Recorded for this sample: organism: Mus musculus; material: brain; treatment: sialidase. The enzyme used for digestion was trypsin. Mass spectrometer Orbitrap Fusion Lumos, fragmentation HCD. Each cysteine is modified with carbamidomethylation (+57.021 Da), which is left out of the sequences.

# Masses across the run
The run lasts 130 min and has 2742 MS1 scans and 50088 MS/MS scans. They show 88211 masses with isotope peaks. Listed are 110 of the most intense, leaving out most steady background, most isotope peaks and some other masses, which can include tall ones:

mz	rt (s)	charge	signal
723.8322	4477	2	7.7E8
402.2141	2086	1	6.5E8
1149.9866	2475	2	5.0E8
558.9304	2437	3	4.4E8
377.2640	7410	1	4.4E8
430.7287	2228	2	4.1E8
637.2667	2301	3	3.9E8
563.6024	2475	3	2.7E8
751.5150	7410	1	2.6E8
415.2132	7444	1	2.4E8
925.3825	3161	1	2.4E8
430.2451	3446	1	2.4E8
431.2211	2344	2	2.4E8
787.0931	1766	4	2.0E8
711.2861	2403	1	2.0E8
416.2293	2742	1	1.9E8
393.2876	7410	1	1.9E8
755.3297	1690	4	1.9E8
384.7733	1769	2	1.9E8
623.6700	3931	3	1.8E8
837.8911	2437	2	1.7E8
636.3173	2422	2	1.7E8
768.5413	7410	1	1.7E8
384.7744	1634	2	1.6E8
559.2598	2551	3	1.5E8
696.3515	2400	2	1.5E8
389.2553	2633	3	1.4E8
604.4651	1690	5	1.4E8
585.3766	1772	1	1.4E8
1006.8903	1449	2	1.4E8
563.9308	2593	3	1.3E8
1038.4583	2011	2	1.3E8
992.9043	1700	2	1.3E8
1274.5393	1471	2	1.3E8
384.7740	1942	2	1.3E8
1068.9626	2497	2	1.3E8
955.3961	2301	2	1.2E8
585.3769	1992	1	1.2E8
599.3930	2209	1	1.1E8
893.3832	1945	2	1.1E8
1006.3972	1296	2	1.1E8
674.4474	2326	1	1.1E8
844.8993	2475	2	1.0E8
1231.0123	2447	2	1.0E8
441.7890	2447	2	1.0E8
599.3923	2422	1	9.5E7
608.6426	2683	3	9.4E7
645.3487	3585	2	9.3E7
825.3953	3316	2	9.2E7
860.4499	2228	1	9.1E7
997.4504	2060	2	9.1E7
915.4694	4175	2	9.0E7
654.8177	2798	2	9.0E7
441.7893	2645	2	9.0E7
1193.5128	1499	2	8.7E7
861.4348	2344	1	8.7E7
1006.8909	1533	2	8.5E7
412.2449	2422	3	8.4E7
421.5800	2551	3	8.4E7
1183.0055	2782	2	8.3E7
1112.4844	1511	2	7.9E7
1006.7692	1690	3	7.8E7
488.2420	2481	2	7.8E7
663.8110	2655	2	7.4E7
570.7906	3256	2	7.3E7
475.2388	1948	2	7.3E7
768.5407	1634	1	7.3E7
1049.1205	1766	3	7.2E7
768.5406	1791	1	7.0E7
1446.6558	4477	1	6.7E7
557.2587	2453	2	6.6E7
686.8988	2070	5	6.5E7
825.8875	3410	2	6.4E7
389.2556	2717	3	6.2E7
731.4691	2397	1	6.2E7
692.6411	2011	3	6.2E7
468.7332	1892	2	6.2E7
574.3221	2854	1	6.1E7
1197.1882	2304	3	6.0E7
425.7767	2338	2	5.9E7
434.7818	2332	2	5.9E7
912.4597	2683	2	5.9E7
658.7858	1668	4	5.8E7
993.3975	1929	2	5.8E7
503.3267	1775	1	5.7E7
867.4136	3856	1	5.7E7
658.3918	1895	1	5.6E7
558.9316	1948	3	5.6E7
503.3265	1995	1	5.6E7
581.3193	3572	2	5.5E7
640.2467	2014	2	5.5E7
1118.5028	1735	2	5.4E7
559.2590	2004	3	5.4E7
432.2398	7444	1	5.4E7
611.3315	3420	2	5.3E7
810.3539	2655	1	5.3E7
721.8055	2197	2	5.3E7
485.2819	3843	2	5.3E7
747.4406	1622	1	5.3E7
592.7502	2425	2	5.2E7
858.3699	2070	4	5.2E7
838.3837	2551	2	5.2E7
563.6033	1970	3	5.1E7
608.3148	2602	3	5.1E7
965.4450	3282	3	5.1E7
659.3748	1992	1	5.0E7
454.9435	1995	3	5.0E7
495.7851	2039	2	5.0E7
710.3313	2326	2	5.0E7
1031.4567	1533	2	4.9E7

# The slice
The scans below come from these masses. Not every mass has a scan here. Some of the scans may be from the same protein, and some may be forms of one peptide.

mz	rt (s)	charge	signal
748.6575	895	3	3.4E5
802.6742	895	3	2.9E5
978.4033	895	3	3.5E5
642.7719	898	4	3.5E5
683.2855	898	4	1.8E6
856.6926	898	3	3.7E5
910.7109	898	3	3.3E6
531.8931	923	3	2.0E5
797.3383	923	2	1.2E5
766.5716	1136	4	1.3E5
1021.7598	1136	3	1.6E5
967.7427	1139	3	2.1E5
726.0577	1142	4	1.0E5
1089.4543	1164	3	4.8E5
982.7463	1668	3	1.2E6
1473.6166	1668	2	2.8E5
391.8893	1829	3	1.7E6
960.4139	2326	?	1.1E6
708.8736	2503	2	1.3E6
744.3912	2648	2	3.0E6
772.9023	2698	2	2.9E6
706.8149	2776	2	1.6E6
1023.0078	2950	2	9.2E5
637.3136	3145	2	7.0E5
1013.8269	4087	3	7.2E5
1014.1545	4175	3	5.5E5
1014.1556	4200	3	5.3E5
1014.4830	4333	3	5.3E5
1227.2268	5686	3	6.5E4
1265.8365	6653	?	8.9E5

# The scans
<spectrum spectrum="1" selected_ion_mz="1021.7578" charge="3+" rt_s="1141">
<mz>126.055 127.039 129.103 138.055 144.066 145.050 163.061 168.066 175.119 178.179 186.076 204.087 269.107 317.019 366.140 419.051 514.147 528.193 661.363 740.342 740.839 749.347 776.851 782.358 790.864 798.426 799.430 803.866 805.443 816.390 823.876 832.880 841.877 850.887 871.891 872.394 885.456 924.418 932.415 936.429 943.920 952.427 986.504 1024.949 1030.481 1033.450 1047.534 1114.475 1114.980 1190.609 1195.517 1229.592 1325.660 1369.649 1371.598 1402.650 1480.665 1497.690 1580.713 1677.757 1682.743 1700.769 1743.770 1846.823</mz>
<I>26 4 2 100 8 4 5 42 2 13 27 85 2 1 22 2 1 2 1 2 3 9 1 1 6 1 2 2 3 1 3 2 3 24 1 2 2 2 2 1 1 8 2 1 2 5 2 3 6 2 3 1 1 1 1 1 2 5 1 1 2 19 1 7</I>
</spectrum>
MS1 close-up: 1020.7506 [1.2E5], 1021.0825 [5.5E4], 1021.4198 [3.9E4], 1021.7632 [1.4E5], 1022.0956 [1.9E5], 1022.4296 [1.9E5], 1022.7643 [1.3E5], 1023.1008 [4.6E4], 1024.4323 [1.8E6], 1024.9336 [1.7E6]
Candidate peptides: {"HMN(+1565.56)ETSHTQGSLR": "90%"}
Protein: BDNF/NT-3 growth factors receptor (Ntrk2, P15209)
Ions assigned:
175.119 → y1
661.363 → y6
798.426 → y7
885.456 → y8
986.504 → y9
1229.592 → y11
269.107 → b2
138.055 → ox HexNAc fragment
144.066 → ox HexNAc fragment
168.066 → ox HexNAc-2H2O
186.076 → ox HexNAc-H2O
204.087 → ox HexNAc
366.140 → ox HexHexNAc
528.193 → ox Hex2HexNAc
749.347 → Y0^2
850.887 → Y1^2
952.427 → Y2^2
1033.450 → Y3^2
1114.475 → Y4^2
1195.517 → Y5^2
1497.690 → Y0
1700.769 → Y1
1846.823 → Y1+Fuc
1114.980 → Y4^2 iso1

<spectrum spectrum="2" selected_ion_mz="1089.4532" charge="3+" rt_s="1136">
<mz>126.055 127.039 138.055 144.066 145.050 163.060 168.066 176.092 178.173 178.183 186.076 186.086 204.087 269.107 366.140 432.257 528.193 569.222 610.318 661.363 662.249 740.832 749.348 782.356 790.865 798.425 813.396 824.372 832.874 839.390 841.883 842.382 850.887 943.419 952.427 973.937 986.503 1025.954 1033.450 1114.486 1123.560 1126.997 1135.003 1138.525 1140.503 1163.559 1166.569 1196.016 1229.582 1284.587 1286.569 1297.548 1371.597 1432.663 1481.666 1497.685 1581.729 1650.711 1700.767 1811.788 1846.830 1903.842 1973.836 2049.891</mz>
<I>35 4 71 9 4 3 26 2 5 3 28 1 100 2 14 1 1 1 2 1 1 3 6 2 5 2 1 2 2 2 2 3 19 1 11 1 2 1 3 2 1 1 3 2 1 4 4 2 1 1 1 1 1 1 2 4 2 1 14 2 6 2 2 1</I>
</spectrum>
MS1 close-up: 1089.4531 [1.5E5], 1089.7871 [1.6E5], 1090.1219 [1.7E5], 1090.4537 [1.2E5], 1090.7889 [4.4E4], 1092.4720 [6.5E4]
Candidate peptides: {"HMN(+1768.64)ETSHTQGSLR": "90%"}
Protein: BDNF/NT-3 growth factors receptor (Ntrk2, P15209)
Ions assigned:
432.257 → y4
661.363 → y6
798.425 → y7
986.503 → y9
1229.582 → y11
269.107 → b2
138.055 → ox HexNAc fragment
144.066 → ox HexNAc fragment
168.066 → ox HexNAc-2H2O
186.076 → ox HexNAc-H2O
204.087 → ox HexNAc
366.140 → ox HexHexNAc
528.193 → ox Hex2HexNAc
749.348 → Y0^2
850.887 → Y1^2
952.427 → Y2^2
1033.450 → Y3^2
1114.486 → Y4^2
1497.685 → Y0
1700.767 → Y1
1846.830 → Y1+Fuc
1903.842 → Y2
2049.891 → Y2+Fuc
186.086 → int(QG)

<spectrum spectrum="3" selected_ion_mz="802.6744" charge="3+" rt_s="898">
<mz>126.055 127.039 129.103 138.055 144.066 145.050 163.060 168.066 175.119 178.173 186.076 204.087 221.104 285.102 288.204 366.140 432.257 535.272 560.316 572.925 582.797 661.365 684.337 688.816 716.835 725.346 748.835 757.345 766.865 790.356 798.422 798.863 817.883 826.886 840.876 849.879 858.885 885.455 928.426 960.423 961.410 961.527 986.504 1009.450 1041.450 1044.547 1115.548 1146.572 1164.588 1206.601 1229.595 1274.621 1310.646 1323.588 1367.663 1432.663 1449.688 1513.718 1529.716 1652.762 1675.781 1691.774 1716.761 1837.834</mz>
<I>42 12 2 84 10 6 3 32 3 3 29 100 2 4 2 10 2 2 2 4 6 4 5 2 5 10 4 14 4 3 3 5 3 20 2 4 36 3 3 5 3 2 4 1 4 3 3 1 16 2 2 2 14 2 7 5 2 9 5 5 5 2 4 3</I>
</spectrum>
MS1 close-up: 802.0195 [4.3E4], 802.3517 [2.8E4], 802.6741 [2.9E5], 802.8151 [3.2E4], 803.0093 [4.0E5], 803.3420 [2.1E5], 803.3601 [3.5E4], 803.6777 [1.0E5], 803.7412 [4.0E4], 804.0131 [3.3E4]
Candidate peptides: {"HM(+15.99)N(+892.32)ETSHTQGSLR": "90%"}
Protein: BDNF/NT-3 growth factors receptor (Ntrk2, P15209)
Ions assigned:
175.119 → y1
288.204 → y2
432.257 → y4
560.316 → y5
661.365 → y6
798.422 → y7
885.455 → y8
986.504 → y9
1115.548 → y10
1229.595 → y11
688.816 → y12^2
285.102 → b2
221.104 → b2-CH4SO
138.055 → ox HexNAc fragment
144.066 → ox HexNAc fragment
168.066 → ox HexNAc-2H2O
186.076 → ox HexNAc-H2O
204.087 → ox HexNAc
366.140 → ox HexHexNAc
572.925 → Y1^3
757.345 → Y0^2
858.885 → Y1^2
960.423 → Y2^2
1041.450 → Y3^2
1716.761 → Y1

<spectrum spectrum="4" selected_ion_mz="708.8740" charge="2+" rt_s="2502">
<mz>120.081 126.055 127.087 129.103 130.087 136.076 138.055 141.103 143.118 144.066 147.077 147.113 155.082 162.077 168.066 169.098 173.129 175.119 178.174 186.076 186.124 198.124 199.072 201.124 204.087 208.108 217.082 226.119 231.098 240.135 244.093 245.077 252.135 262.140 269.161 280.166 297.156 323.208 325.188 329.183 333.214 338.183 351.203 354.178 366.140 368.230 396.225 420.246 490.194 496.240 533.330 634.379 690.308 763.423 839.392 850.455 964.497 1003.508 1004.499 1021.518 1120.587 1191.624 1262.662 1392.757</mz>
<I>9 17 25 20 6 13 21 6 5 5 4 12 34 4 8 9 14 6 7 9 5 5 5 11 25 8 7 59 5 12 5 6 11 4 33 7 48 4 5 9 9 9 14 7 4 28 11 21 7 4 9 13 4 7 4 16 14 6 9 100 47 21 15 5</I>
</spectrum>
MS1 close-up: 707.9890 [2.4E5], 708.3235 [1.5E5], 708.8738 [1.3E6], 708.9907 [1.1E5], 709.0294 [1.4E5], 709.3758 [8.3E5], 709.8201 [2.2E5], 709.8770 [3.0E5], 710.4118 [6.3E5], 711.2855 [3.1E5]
Candidate peptides: {"GPAAVGNSETLSSVK": "99%"}
Protein: G protein-regulated inducer of neurite outgrowth 1 (Gprin1, Q3UNH4)
Ions assigned:
147.113 → y1
333.214 → y3
420.246 → y4
533.330 → y5
634.379 → y6
763.423 → y7
850.455 → y8
964.497 → y9
1021.518 → y10
1120.587 → y11
1191.624 → y12
1262.662 → y13
155.082 → b2
226.119 → b3
297.156 → b4
396.225 → b5
129.103 → y1-H2O
130.087 → y1-NH3
1003.508 → y10-H2O
1004.499 → y10-NH3
208.108 → b3-H2O
127.087 → a2
198.124 → a3
269.161 → a4
368.230 → a5
141.103 → int(PA-CO)
169.098 → int(PA)
173.129 → int(LS-CO)
199.072 → int(SE-H2O)
201.124 → int(LS)
217.082 → int(SE)
231.098 → int(ET)
240.135 → int(PAA)

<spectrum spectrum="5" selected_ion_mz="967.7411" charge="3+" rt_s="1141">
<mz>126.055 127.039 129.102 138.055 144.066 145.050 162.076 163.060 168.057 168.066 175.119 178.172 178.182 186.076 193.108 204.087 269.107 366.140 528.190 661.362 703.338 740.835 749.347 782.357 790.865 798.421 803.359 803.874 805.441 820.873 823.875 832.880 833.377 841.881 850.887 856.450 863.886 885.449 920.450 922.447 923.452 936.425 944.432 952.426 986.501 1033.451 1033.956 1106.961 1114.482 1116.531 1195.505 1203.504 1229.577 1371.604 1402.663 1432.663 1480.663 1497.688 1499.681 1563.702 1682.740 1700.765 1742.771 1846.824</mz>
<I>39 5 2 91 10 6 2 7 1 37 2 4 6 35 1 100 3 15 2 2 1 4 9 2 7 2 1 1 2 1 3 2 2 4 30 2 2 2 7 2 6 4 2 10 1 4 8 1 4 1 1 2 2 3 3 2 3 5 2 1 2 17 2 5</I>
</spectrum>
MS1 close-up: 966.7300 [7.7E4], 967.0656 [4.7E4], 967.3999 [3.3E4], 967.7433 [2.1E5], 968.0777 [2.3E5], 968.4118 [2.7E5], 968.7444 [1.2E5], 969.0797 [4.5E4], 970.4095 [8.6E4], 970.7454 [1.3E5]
Candidate peptides: {"HMN(+1403.51)ETSHTQGSLR": "90%"}
Protein: BDNF/NT-3 growth factors receptor (Ntrk2, P15209)
Ions assigned:
175.119 → y1
661.362 → y6
798.421 → y7
885.449 → y8
986.501 → y9
1229.577 → y11
269.107 → b2
138.055 → ox HexNAc fragment
144.066 → ox HexNAc fragment
168.066 → ox HexNAc-2H2O
186.076 → ox HexNAc-H2O
204.087 → ox HexNAc
366.140 → ox HexHexNAc
528.190 → ox Hex2HexNAc
749.347 → Y0^2
850.887 → Y1^2
952.426 → Y2^2
1033.451 → Y3^2
1114.482 → Y4^2
1195.505 → Y5^2
1497.688 → Y0
1700.765 → Y1
1846.824 → Y1+Fuc
1033.956 → Y3^2 iso1

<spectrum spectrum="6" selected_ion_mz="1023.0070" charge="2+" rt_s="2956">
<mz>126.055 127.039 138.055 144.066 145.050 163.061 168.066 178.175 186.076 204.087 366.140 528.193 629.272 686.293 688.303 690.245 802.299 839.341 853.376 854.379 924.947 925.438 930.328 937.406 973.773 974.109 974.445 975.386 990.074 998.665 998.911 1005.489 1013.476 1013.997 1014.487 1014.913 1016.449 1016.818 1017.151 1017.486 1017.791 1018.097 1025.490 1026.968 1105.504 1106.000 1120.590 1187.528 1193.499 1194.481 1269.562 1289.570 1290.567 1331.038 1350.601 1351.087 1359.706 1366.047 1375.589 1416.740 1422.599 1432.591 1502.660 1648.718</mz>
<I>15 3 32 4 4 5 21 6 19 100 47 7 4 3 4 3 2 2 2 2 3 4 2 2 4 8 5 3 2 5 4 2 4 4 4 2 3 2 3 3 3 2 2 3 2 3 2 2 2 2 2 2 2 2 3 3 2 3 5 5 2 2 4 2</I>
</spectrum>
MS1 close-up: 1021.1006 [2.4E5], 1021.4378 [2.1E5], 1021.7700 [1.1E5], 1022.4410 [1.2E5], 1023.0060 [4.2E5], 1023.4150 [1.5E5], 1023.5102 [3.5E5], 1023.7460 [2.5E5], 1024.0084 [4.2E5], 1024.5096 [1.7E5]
Compared with scan 4, the neutral mass is about 628.27 Da heavier. Shared peaks include scan 4's y11. Moved by the same mass: that scan's b3 to 854.379 (b10 here), b4 to 925.438 (b11 here).
Candidate peptides: {"PVCSGGAGPAAVGNSETLSSVK": "60%"}
Protein: G protein-regulated inducer of neurite outgrowth 1 (Gprin1, Q3UNH4), if the peptide is right
Ions assigned:
1120.590 → y11
1359.706 → y14
1416.740 → y15
924.947 → y20^2
629.272 → b7
686.293 → b8
854.379 → b10
925.438 → b11
1013.997 → precursor-H2O^2
1014.487 → precursor-NH3^2

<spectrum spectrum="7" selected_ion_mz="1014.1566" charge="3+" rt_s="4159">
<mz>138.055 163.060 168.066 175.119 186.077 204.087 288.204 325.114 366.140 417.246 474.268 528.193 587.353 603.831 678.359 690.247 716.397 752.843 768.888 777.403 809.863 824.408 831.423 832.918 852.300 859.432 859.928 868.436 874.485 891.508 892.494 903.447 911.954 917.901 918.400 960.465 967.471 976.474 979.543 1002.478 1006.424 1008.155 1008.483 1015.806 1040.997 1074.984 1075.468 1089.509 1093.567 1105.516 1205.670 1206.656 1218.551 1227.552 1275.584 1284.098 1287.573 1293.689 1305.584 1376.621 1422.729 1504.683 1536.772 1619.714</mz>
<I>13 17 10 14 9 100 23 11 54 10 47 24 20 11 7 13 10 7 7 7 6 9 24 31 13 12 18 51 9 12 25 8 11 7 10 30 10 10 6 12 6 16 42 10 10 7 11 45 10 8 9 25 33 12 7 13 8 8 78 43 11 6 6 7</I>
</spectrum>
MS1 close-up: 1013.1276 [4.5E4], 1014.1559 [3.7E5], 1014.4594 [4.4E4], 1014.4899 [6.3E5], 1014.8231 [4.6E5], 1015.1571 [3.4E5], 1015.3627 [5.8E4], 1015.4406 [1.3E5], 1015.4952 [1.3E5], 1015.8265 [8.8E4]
Candidate peptides: {"AVQHLQ(+0.98)TISNLSENQASEEEDELGELR": "60%", "AVQ(+0.98)HLQTISNLSENQASEEEDELGELR": "35%"}
Protein: Protein phosphatase 1 regulatory subunit 1B (Ppp1r1b, Q60829)
Ions assigned (first sequence):
175.119 → y1
288.204 → y2
417.246 → y3
474.268 → y4
587.353 → y5
716.397 → y6
831.423 → y7
960.465 → y8
1089.509 → y9
1218.551 → y10
1305.584 → y11
1376.621 → y12
1504.683 → y13
752.843 → y13^2
809.863 → y14^2
917.901 → y16^2
1074.984 → y19^2
678.359 → b6
892.494 → b8
1093.567 → b10
1206.656 → b11
603.831 → b11^2
1293.689 → b12
1422.729 → b13
1536.772 → b14
768.888 → b14^2
832.918 → b15^2
868.436 → b16^2
911.954 → b17^2
976.474 → b18^2
1040.997 → b19^2
1105.516 → b20^2
1227.552 → b22^2
1284.098 → b23^2
1287.573 → y11-H2O
874.485 → b8-H2O
824.408 → b15-NH3^2
859.432 → b16-H2O^2
859.928 → b16-NH3^2
903.447 → b17-NH3^2
967.471 → b18-H2O^2
1275.584 → b23-NH3^2
1008.155 → precursor-H2O^3
1008.483 → precursor-NH3^3
918.400 → y16^2 iso1

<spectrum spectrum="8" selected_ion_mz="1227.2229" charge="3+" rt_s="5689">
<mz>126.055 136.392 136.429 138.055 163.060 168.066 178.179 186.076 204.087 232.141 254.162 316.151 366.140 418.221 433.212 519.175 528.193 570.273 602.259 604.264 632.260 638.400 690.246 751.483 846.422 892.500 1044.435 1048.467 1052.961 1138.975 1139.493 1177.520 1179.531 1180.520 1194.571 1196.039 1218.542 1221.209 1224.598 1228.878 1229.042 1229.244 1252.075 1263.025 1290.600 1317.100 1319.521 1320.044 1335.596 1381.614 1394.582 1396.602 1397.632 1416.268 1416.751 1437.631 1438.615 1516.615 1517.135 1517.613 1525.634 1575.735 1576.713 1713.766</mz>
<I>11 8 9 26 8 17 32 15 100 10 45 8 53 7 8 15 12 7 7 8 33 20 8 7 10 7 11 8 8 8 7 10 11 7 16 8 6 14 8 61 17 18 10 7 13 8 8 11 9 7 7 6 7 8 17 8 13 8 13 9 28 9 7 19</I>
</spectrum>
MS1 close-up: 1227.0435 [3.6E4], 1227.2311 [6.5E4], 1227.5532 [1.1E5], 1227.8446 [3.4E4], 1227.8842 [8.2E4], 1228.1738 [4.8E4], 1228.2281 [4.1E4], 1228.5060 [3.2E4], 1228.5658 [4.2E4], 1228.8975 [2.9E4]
Candidate peptides: {"RPHSLSITPEAFDS(+79.97)DEELGDILEEDDSLAWGR": "65%"}
Protein: Protein bassoon (Bsn, O88737), if the peptide is right
Ions assigned:
232.141 → y2
418.221 → y3
1048.467 → y9
1177.520 → y10
1290.600 → y11
1575.735 → y14
1394.582 → y24^2
1713.766 → y30^2
254.162 → b2
892.500 → b8
1052.961 → b18^2
1138.975 → b20^2
1252.075 → b22^2
1438.615 → b25^2
1194.571 → precursor-H3PO4^3
1221.209 → precursor-H2O^3
316.151 → int(DSL)

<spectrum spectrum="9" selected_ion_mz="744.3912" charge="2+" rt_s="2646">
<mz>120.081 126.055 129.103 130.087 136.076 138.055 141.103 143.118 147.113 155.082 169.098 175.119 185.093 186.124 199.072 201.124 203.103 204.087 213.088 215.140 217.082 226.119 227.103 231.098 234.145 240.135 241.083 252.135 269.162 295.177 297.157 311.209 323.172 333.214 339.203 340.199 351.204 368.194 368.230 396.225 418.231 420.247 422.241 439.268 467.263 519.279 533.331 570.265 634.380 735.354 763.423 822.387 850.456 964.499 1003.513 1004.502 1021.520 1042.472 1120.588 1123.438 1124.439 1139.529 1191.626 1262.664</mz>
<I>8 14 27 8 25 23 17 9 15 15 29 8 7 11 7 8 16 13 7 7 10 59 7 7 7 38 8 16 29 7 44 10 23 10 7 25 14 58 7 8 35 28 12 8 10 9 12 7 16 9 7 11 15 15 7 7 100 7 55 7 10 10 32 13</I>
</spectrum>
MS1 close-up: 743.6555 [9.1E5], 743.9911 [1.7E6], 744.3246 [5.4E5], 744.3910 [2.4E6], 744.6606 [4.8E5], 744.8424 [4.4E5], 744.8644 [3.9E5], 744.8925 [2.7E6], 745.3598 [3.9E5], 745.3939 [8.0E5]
Relative to scan 4, the neutral mass is about 71.03 Da heavier. Recurring here: scan 4's y6, y7, y8, y9, y10, y11, y12 and y13. Moved by the same mass: scan 4's b2 to 226.119 (b3 here), b3 to 297.157 (b4 here), b4 to 368.194 (b5 here), b5 to 467.263 (b6 here).
Candidate peptides: {"AGPAAVGNSETLSSVK": "99%"}
Protein: G protein-regulated inducer of neurite outgrowth 1 (Gprin1, Q3UNH4)
Ions assigned:
147.113 → y1
333.214 → y3
420.247 → y4
533.331 → y5
634.380 → y6
763.423 → y7
850.456 → y8
964.499 → y9
1021.520 → y10
1120.588 → y11
1191.626 → y12
1262.664 → y13
226.119 → b3
297.157 → b4
368.194 → b5
467.263 → b6
129.103 → y1-H2O
130.087 → y1-NH3
1003.513 → y10-H2O
1004.502 → y10-NH3
269.162 → a4
340.199 → a5
439.268 → a6
141.103 → int(PA-CO)
155.082 → int(GP)
169.098 → int(PA)
199.072 → int(SE-H2O)
201.124 → int(LS)
203.103 → int(ET-CO)
213.088 → int(ET-H2O)
215.140 → int(TL)
217.082 → int(SE)
231.098 → int(ET)
240.135 → int(PAA)
339.203 → int(PAAV)
396.225 → int(PAAVG)

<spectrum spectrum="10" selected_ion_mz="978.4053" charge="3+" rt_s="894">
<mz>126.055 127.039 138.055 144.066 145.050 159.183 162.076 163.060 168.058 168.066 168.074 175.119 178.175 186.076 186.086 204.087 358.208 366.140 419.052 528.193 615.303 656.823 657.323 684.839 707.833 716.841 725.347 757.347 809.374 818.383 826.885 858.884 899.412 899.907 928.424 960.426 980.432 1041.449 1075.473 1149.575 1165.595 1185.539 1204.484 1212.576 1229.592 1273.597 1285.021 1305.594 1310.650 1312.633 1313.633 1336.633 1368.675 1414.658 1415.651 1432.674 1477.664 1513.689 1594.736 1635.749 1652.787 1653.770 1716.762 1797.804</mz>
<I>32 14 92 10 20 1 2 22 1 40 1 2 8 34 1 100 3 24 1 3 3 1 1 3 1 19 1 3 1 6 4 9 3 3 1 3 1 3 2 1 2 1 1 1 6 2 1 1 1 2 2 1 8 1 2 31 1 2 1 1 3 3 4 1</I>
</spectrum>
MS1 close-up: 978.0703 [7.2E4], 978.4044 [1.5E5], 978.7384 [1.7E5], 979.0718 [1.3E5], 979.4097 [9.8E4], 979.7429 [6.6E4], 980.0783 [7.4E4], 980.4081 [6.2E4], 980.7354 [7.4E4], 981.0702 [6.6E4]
Candidate peptides: unassigned

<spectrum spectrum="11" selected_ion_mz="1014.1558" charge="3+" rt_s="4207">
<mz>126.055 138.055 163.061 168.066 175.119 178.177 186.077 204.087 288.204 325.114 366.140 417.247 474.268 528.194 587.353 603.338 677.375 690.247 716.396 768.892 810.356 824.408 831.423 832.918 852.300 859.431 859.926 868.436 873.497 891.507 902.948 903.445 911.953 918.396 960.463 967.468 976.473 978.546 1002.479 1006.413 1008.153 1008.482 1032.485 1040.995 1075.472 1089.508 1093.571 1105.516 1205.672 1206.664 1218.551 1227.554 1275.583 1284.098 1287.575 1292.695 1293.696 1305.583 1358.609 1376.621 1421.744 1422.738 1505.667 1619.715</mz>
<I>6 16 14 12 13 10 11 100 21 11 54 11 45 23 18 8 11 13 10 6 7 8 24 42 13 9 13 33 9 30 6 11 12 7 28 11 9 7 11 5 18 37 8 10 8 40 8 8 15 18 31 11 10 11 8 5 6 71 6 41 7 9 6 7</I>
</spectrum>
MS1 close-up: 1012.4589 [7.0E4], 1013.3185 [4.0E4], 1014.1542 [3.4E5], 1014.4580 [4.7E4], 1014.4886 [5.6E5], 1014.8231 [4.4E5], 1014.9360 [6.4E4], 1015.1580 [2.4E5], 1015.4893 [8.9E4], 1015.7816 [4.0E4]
Candidate peptides: {"AVQHLQTISNLSENQ(+0.98)ASEEEDELGELR": "65%", "AVQHLQTISNLSEN(+0.98)QASEEEDELGELR": "35%"}
Protein: Protein phosphatase 1 regulatory subunit 1B (Ppp1r1b, Q60829)
Ions assigned (first sequence):
175.119 → y1
288.204 → y2
417.247 → y3
474.268 → y4
587.353 → y5
716.396 → y6
831.423 → y7
960.463 → y8
1089.508 → y9
1218.551 → y10
1305.583 → y11
1376.621 → y12
1505.667 → y13
1619.715 → y14
810.356 → y14^2
918.396 → y16^2
1075.472 → y19^2
677.375 → b6
891.507 → b8
978.546 → b9
1205.672 → b11
603.338 → b11^2
1292.695 → b12
1421.744 → b13
832.918 → b15^2
868.436 → b16^2
911.953 → b17^2
976.473 → b18^2
1040.995 → b19^2
1105.516 → b20^2
1227.554 → b22^2
1284.098 → b23^2
1287.575 → y11-H2O
1358.609 → y12-H2O
873.497 → b8-H2O
824.408 → b15-NH3^2
859.431 → b16-H2O^2
859.926 → b16-NH3^2
902.948 → b17-H2O^2
903.445 → b17-NH3^2
967.468 → b18-H2O^2
1032.485 → b19-NH3^2
1275.583 → b23-NH3^2
1008.153 → precursor-H2O^3
1008.482 → precursor-NH3^3
1293.696 → b12 iso1
1422.738 → b13 iso1

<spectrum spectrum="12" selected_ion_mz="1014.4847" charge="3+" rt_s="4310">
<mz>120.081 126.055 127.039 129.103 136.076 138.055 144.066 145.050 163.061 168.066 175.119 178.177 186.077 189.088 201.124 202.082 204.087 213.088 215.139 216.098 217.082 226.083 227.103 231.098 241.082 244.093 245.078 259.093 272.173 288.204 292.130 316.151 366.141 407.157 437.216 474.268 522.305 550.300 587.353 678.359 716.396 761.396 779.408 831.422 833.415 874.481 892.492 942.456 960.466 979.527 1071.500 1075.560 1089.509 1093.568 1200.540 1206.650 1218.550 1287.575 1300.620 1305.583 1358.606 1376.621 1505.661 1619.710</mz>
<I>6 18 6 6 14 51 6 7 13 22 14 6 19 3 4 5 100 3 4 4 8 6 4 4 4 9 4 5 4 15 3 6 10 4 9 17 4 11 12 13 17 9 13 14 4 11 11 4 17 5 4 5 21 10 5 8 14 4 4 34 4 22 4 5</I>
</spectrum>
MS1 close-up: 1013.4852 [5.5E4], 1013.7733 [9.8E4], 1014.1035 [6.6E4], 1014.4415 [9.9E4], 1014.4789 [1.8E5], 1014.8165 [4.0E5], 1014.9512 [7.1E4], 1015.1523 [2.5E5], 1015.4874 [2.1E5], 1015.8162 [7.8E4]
Candidate peptides: {"AVQ(+0.98)HLQTISNLSENQ(+0.98)ASEEEDELGELR": "80%", "AVQ(+0.98)HLQTISNLSEN(+0.98)QASEEEDELGELR": "10%"}
Protein: Protein phosphatase 1 regulatory subunit 1B (Ppp1r1b, Q60829)
Ions assigned (first sequence):
175.119 → y1
288.204 → y2
474.268 → y4
587.353 → y5
716.396 → y6
831.422 → y7
960.466 → y8
1089.509 → y9
1218.550 → y10
1305.583 → y11
1376.621 → y12
1505.661 → y13
1619.710 → y14
437.216 → b4
550.300 → b5
678.359 → b6
779.408 → b7
892.492 → b8
979.527 → b9
1093.568 → b10
1206.650 → b11
833.415 → b15^2
942.456 → y8-H2O
1071.500 → y9-H2O
1200.540 → y10-H2O
1287.575 → y11-H2O
1358.606 → y12-H2O
761.396 → b7-H2O
874.481 → b8-H2O
1075.560 → b10-H2O
522.305 → a5
189.088 → int(SE-CO)
201.124 → int(IS)
202.082 → int(SN)
215.139 → int(TI)
216.098 → int(EN-CO)
217.082 → int(SE)
226.083 → int(EN-H2O)
231.098 → int(EE-CO)
241.082 → int(EE-H2O)
244.093 → int(EN)
245.078 → int(ED)
259.093 → int(EE)

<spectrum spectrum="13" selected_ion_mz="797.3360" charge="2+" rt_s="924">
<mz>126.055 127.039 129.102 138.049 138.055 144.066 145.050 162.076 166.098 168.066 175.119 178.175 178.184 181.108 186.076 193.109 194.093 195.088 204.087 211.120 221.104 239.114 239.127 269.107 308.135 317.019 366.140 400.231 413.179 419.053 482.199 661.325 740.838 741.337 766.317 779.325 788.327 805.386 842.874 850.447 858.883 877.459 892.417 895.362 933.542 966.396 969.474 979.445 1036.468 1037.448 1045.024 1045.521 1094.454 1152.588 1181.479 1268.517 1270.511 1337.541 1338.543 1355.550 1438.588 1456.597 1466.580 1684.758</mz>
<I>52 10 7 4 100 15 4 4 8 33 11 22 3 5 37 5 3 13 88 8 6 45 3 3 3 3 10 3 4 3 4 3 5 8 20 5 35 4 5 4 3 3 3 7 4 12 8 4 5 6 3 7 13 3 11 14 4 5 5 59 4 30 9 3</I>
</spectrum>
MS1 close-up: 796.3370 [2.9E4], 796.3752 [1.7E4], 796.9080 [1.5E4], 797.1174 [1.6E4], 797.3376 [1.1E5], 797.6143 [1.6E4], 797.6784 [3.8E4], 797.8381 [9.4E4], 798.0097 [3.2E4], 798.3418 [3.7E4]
Candidate peptides: {"HTSSSGAAEGASCSER": "99%"}
Protein: G protein-regulated inducer of neurite outgrowth 1 (Gprin1, Q3UNH4)
Ions assigned:
175.119 → y1
766.317 → y7
895.362 → y8
966.396 → y9
1094.454 → y11
1181.479 → y12
1268.517 → y13
1355.550 → y14
1456.597 → y15
239.114 → b2
413.179 → b4
1337.541 → y14-H2O
1438.588 → y15-H2O
221.104 → b2-H2O
308.135 → b3-H2O
482.199 → b5-H2O
211.120 → a2
788.327 → precursor-H2O^2
1338.543 → y14-H2O iso1

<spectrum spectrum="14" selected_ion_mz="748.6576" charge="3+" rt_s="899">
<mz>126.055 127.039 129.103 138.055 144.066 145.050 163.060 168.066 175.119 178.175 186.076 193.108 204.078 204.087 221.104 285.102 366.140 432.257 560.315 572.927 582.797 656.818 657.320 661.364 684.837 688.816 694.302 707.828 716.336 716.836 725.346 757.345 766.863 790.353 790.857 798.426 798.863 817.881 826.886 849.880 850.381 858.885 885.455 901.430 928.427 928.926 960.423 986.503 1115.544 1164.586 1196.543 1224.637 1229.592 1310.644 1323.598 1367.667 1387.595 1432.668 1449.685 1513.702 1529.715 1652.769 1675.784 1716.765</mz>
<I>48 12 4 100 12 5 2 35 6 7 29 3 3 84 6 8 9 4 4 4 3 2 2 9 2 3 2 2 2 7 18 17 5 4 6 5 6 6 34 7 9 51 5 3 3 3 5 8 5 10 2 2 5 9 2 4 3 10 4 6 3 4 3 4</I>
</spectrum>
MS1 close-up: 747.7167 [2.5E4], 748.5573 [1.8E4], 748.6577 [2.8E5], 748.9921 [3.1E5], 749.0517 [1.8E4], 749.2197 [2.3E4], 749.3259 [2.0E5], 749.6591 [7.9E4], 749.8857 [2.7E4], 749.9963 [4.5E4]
Candidate peptides: {"HM(+15.99)N(+730.26)ETSHTQGSLR": "90%"}
Protein: BDNF/NT-3 growth factors receptor (Ntrk2, P15209)
Ions assigned:
175.119 → y1
432.257 → y4
560.315 → y5
661.364 → y6
798.426 → y7
885.455 → y8
986.503 → y9
1115.544 → y10
1229.592 → y11
688.816 → y12^2
285.102 → b2
656.818 → y12-CH4SO^2
221.104 → b2-CH4SO
138.055 → ox HexNAc fragment
144.066 → ox HexNAc fragment
168.066 → ox HexNAc-2H2O
186.076 → ox HexNAc-H2O
204.087 → ox HexNAc
366.140 → ox HexHexNAc
572.927 → Y1^3
757.345 → Y0^2
858.885 → Y1^2
960.423 → Y2^2
1716.765 → Y1
657.320 → y12-CH4SO^2 iso1

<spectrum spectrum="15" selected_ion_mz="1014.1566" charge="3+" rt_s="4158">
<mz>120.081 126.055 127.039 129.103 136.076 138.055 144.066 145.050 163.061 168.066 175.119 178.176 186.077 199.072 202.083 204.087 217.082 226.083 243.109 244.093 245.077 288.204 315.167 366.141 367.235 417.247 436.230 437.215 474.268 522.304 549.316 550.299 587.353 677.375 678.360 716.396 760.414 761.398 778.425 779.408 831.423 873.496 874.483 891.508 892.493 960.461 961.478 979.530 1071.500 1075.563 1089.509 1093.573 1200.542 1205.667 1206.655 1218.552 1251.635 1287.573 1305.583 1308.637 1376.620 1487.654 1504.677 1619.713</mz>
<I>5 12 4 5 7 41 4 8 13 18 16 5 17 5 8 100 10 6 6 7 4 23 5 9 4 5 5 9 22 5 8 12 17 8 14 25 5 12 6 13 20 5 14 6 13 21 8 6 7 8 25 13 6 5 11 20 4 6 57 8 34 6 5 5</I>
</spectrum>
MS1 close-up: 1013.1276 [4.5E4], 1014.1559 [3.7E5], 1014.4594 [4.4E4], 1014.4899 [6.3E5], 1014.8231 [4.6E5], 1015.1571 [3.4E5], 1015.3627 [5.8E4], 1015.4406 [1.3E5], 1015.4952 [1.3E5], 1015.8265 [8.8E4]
Candidate peptides: {"AVQHLQ(+0.98)TISNLSENQASEEEDELGELR": "30%", "AVQ(+0.98)HLQTISNLSENQASEEEDELGELR": "30%", "AVQHLQTISN(+0.98)LSENQASEEEDELGELR": "25%", "AVQHLQTISNLSEN(+0.98)QASEEEDELGELR": "5%"}
Protein: Protein phosphatase 1 regulatory subunit 1B (Ppp1r1b, Q60829)
Ions assigned (first sequence):
175.119 → y1
288.204 → y2
417.247 → y3
474.268 → y4
587.353 → y5
716.396 → y6
831.423 → y7
960.461 → y8
1089.509 → y9
1218.552 → y10
1305.583 → y11
1376.620 → y12
1504.677 → y13
436.230 → b4
549.316 → b5
678.360 → b6
779.408 → b7
892.493 → b8
979.530 → b9
1093.573 → b10
1206.655 → b11
1071.500 → y9-H2O
1200.542 → y10-H2O
1287.573 → y11-H2O
1487.654 → y13-NH3
761.398 → b7-H2O
874.483 → b8-H2O
1075.563 → b10-H2O
199.072 → int(SE-H2O)
202.083 → int(SN)
217.082 → int(SE)
226.083 → int(EN-H2O)
243.109 → int(NQ)
244.093 → int(EN)
245.077 → int(ED)
315.167 → int(ISN)

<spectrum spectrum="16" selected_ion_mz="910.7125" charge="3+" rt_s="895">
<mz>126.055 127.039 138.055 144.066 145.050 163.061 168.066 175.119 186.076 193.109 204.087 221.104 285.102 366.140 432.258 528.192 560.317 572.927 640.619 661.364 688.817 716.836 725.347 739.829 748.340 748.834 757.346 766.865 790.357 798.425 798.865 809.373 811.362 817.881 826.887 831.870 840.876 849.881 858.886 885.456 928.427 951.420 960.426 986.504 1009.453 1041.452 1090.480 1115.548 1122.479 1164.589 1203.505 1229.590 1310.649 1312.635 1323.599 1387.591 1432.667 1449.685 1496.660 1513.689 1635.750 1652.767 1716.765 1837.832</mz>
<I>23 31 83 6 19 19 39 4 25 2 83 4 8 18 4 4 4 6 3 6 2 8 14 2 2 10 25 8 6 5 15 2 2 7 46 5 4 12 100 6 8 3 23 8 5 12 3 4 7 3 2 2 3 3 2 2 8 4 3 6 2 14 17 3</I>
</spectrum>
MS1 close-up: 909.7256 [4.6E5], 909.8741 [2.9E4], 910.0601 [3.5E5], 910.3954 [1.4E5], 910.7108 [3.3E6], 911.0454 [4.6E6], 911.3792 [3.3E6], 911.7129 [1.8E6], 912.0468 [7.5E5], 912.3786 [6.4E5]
Candidate peptides: {"HM(+15.99)N(+1216.42)ETSHTQGSLR": "90%"}
Protein: BDNF/NT-3 growth factors receptor (Ntrk2, P15209)
Ions assigned:
175.119 → y1
432.258 → y4
560.317 → y5
661.364 → y6
798.425 → y7
885.456 → y8
986.504 → y9
1115.548 → y10
1229.590 → y11
688.817 → y12^2
285.102 → b2
1312.635 → y12-CH4SO
221.104 → b2-CH4SO
138.055 → ox HexNAc fragment
144.066 → ox HexNAc fragment
168.066 → ox HexNAc-2H2O
186.076 → ox HexNAc-H2O
204.087 → ox HexNAc
366.140 → ox HexHexNAc
528.192 → ox Hex2HexNAc
572.927 → Y1^3
640.619 → Y2^3
757.346 → Y0^2
858.886 → Y1^2
960.426 → Y2^2
1041.452 → Y3^2
1122.479 → Y4^2
1203.505 → Y5^2
1513.689 → Y0
1716.765 → Y1

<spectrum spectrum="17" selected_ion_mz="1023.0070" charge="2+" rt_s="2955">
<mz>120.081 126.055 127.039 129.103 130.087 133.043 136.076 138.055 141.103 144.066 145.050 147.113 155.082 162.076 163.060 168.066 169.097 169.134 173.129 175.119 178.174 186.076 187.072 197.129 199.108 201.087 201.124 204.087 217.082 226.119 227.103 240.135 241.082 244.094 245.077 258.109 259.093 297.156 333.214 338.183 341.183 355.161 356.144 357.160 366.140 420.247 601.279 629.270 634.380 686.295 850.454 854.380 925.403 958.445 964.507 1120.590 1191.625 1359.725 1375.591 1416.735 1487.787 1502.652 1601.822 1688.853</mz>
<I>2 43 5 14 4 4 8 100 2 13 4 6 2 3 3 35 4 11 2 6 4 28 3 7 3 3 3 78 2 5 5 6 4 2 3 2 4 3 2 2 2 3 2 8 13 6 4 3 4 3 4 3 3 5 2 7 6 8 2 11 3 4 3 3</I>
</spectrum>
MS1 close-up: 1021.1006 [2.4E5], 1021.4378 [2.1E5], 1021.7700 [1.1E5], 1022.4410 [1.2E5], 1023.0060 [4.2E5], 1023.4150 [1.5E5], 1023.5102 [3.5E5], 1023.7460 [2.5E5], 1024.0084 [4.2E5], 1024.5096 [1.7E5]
Relative to scan 9, this peptide measures about 557.23 Da heavier. The peaks in common include that scan's y1, y3, y4, y6, y8, y9, y11 and y12. Shifted by that mass: scan 9's b4 to 854.380 (b10 here).
Candidate peptides: {"PVCSGGAGPAAVGNSETLSSVK": "99%"}
Protein: G protein-regulated inducer of neurite outgrowth 1 (Gprin1, Q3UNH4)
Ions assigned:
147.113 → y1
333.214 → y3
420.247 → y4
634.380 → y6
850.454 → y8
964.507 → y9
1120.590 → y11
1191.625 → y12
1359.725 → y14
1416.735 → y15
1487.787 → y16
1601.822 → y18
1688.853 → y19
197.129 → b2
357.160 → b3
629.270 → b7
686.295 → b8
854.380 → b10
129.103 → y1-H2O
130.087 → y1-NH3
169.134 → a2
601.279 → a7
133.043 → immonium C(cam)

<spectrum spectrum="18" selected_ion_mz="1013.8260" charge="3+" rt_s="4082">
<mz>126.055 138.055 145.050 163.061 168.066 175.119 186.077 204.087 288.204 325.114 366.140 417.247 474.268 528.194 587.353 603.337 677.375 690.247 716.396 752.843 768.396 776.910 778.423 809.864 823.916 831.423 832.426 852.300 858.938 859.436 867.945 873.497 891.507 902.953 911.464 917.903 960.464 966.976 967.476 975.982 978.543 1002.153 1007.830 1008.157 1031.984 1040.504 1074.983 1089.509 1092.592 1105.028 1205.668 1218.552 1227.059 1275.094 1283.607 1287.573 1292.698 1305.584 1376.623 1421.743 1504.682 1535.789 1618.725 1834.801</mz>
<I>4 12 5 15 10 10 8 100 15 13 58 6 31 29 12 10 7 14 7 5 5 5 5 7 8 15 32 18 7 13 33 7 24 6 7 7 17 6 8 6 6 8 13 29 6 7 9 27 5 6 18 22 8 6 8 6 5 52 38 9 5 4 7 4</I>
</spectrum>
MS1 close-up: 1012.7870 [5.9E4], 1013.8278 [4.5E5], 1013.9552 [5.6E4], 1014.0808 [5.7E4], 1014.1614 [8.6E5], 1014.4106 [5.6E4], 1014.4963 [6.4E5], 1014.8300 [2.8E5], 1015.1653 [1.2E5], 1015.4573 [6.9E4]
Candidate peptides: {"AVQHLQTISNLSENQASEEEDELGELR": "99%"}
Protein: Protein phosphatase 1 regulatory subunit 1B (Ppp1r1b, Q60829)
Ions assigned:
175.119 → y1
288.204 → y2
417.247 → y3
474.268 → y4
587.353 → y5
716.396 → y6
831.423 → y7
960.464 → y8
1089.509 → y9
1218.552 → y10
1305.584 → y11
1376.623 → y12
1504.682 → y13
752.843 → y13^2
1618.725 → y14
809.864 → y14^2
1834.801 → y16
917.903 → y16^2
1074.983 → y19^2
677.375 → b6
778.423 → b7
891.507 → b8
978.543 → b9
1092.592 → b10
1205.668 → b11
603.337 → b11^2
1292.698 → b12
1421.743 → b13
1535.789 → b14
768.396 → b14^2
832.426 → b15^2
867.945 → b16^2
911.464 → b17^2
975.982 → b18^2
1040.504 → b19^2
1105.028 → b20^2
1227.059 → b22^2
1283.607 → b23^2
1287.573 → y11-H2O
873.497 → b8-H2O
823.916 → b15-NH3^2
858.938 → b16-H2O^2
859.436 → b16-NH3^2
902.953 → b17-NH3^2
966.976 → b18-H2O^2
967.476 → b18-NH3^2
1031.984 → b19-NH3^2
1275.094 → b23-NH3^2
1007.830 → precursor-H2O^3
1008.157 → precursor-NH3^3

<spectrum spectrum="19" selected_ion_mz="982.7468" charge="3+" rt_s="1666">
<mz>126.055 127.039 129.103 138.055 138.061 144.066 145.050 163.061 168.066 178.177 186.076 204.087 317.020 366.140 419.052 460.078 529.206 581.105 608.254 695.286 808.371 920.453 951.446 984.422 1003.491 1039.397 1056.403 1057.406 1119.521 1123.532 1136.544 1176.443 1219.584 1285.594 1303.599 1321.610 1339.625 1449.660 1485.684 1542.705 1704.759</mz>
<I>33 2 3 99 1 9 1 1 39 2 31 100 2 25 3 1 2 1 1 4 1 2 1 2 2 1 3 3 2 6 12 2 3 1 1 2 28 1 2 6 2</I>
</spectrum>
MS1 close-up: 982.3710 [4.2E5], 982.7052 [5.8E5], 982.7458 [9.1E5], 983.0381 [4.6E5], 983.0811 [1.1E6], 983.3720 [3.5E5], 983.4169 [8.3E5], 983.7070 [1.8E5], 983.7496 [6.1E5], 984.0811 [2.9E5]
Candidate peptides: {"ITN(+1809.67)ISSDDSGK": "90%"}
Protein: BDNF/NT-3 growth factors receptor (Ntrk2, P15209)
Ions assigned:
608.254 → y6
695.286 → y7
808.371 → y8
129.103 → y1-H2O
138.055 → ox HexNAc fragment
144.066 → ox HexNAc fragment
168.066 → ox HexNAc-2H2O
186.076 → ox HexNAc-H2O
204.087 → ox HexNAc
366.140 → ox HexHexNAc
1136.544 → Y0
1339.625 → Y1
1485.684 → Y1+Fuc
1542.705 → Y2
1704.759 → Y3

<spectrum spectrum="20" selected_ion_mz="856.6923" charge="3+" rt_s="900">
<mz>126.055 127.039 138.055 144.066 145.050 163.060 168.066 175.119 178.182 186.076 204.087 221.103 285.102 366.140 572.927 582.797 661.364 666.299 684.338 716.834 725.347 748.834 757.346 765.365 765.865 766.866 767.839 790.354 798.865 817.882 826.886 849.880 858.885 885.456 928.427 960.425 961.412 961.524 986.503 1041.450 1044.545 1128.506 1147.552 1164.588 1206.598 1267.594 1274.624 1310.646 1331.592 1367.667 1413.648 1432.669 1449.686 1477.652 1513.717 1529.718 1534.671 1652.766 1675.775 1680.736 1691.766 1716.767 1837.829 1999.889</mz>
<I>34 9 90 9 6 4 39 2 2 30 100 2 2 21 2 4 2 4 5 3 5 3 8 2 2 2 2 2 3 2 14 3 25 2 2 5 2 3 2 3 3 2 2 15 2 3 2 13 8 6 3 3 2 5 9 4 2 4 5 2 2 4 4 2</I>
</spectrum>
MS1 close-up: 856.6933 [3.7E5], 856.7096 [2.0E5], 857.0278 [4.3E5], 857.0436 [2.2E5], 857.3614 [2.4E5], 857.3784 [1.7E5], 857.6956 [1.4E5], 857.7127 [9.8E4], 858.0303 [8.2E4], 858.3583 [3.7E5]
Candidate peptides: {"HM(+15.99)N(+1054.37)ETSHTQGSLR": "90%"}
Protein: BDNF/NT-3 growth factors receptor (Ntrk2, P15209)
Ions assigned:
175.119 → y1
661.364 → y6
885.456 → y8
986.503 → y9
285.102 → b2
221.103 → b2-CH4SO
138.055 → ox HexNAc fragment
144.066 → ox HexNAc fragment
168.066 → ox HexNAc-2H2O
186.076 → ox HexNAc-H2O
204.087 → ox HexNAc
366.140 → ox HexHexNAc
572.927 → Y1^3
757.346 → Y0^2
858.885 → Y1^2
960.425 → Y2^2
1041.450 → Y3^2
1716.767 → Y1

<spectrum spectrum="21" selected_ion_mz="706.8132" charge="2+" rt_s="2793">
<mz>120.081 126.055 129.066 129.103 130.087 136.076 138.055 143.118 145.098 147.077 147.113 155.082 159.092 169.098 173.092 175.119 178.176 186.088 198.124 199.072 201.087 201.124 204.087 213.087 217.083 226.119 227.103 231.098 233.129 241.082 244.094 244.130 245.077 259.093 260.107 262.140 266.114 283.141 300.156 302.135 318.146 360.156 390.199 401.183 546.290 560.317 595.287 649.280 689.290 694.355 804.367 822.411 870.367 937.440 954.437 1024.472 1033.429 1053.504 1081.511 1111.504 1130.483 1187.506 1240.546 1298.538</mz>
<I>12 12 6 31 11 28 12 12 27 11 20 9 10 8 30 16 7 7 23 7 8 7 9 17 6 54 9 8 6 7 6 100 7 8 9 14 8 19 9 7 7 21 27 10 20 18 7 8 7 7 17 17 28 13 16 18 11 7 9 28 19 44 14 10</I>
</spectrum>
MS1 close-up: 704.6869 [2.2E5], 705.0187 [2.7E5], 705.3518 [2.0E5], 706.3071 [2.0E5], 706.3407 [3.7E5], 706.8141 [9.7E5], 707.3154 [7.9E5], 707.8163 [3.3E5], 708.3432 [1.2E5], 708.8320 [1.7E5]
Candidate peptides: {"TAESSDDFGSQLR": "90%"}
Protein: Protein bassoon (Bsn, O88737)
Ions assigned:
175.119 → y1
560.317 → y5
822.411 → y7
937.440 → y8
1024.472 → y9
1111.504 → y10
1240.546 → y11
173.092 → b2
302.135 → b3
155.082 → b2-H2O
145.098 → a2
120.081 → immonium F

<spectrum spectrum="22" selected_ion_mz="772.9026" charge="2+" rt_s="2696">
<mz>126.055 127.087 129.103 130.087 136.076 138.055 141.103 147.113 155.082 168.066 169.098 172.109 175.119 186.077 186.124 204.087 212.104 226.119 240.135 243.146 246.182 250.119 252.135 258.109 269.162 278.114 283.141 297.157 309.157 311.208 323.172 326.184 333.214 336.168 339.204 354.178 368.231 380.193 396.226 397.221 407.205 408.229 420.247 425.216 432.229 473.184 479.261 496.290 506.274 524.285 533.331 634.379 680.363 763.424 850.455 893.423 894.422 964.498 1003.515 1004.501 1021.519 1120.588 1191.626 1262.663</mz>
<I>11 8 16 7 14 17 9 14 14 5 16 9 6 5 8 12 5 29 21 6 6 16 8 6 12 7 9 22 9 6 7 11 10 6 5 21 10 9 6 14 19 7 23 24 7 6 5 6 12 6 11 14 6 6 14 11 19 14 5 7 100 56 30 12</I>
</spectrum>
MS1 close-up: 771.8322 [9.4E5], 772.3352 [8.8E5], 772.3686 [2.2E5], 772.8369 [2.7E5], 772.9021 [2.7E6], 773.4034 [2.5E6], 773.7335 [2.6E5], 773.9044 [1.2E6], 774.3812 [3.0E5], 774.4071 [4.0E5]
Against scan 9, this peptide measures about 57.02 Da heavier. Recurring here: that scan's y6, y7, y8, y9, y10, y11, y12 and y13. Moved by the same mass: scan 9's b3 to 283.141 (b4 here), b4 to 354.178 (b5 here), b5 to 425.216 (b6 here), b6 to 524.285 (b7 here).
Candidate peptides: {"GAGPAAVGNSETLSSVK": "99%"}
Protein: G protein-regulated inducer of neurite outgrowth 1 (Gprin1, Q3UNH4)
Ions assigned:
147.113 → y1
246.182 → y2
333.214 → y3
420.247 → y4
533.331 → y5
634.379 → y6
763.424 → y7
850.455 → y8
964.498 → y9
1021.519 → y10
1120.588 → y11
1191.626 → y12
1262.663 → y13
680.363 → y14^2
283.141 → b4
354.178 → b5
425.216 → b6
524.285 → b7
129.103 → y1-H2O
130.087 → y1-NH3
1003.515 → y10-H2O
1004.501 → y10-NH3
336.168 → b5-H2O
407.205 → b6-H2O
506.274 → b7-H2O
893.423 → b11-H2O
326.184 → a5
397.221 → a6
496.290 → a7
127.087 → int(GP-CO)
141.103 → int(PA-CO)
155.082 → int(GP)
169.098 → int(PA)
226.119 → int(AGP)
240.135 → int(PAA)
297.157 → int(AGPA)
339.204 → int(PAAV)
396.226 → int(PAAVG)

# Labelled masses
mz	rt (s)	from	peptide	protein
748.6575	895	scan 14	HM(+15.99)N(+730.26)ETSHTQGSLR	Ntrk2
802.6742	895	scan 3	HM(+15.99)N(+892.32)ETSHTQGSLR	Ntrk2
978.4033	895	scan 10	unassigned	-
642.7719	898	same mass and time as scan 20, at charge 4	HM(+15.99)N(+1054.37)ETSHTQGSLR	Ntrk2
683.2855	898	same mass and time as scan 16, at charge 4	HM(+15.99)N(+1216.42)ETSHTQGSLR	Ntrk2
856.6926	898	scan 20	HM(+15.99)N(+1054.37)ETSHTQGSLR	Ntrk2
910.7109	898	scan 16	HM(+15.99)N(+1216.42)ETSHTQGSLR	Ntrk2
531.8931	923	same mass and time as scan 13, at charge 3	HTSSSGAAEGASCSER	Gprin1
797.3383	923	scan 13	HTSSSGAAEGASCSER	Gprin1
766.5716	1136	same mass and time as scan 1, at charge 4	HMN(+1565.56)ETSHTQGSLR	Ntrk2
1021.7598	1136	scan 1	HMN(+1565.56)ETSHTQGSLR	Ntrk2
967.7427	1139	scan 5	HMN(+1403.51)ETSHTQGSLR	Ntrk2
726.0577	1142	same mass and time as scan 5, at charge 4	HMN(+1403.51)ETSHTQGSLR	Ntrk2
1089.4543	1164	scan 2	HMN(+1768.64)ETSHTQGSLR	Ntrk2
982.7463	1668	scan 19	ITN(+1809.67)ISSDDSGK	Ntrk2
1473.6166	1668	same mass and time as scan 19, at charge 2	ITN(+1809.67)ISSDDSGK	Ntrk2
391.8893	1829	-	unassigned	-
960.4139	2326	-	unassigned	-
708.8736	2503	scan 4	GPAAVGNSETLSSVK	Gprin1
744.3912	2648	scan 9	AGPAAVGNSETLSSVK	Gprin1
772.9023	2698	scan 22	GAGPAAVGNSETLSSVK	Gprin1
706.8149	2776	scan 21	TAESSDDFGSQLR	Bsn
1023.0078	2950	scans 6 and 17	PVCSGGAGPAAVGNSETLSSVK	Gprin1
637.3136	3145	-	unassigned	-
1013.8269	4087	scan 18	AVQHLQTISNLSENQASEEEDELGELR	Ppp1r1b
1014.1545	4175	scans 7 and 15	AVQHLQ(+0.98)TISNLSENQASEEEDELGELR (site uncertain)	Ppp1r1b
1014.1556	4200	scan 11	AVQHLQTISNLSENQ(+0.98)ASEEEDELGELR (site uncertain)	Ppp1r1b
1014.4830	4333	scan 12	AVQ(+0.98)HLQTISNLSENQ(+0.98)ASEEEDELGELR (site uncertain)	Ppp1r1b
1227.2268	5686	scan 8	RPHSLSITPEAFDS(+79.97)DEELGDILEEDDSLAWGR (uncertain)	Bsn, if the peptide is right
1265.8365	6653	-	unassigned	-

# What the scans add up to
- Scans 1, 2, 3, 5, 14, 16, 19 and 20: 2 peptides of BDNF/NT-3 growth factors receptor (Ntrk2, P15209). These scans cover residues 239-262 of its 821 residues.
- Scans 4, 9, 13, 17 and 22: 5 peptides of G protein-regulated inducer of neurite outgrowth 1 (Gprin1, Q3UNH4). These scans cover residues 29-44 and 281-302 of its 932 residues. Scan 6 may belong here too.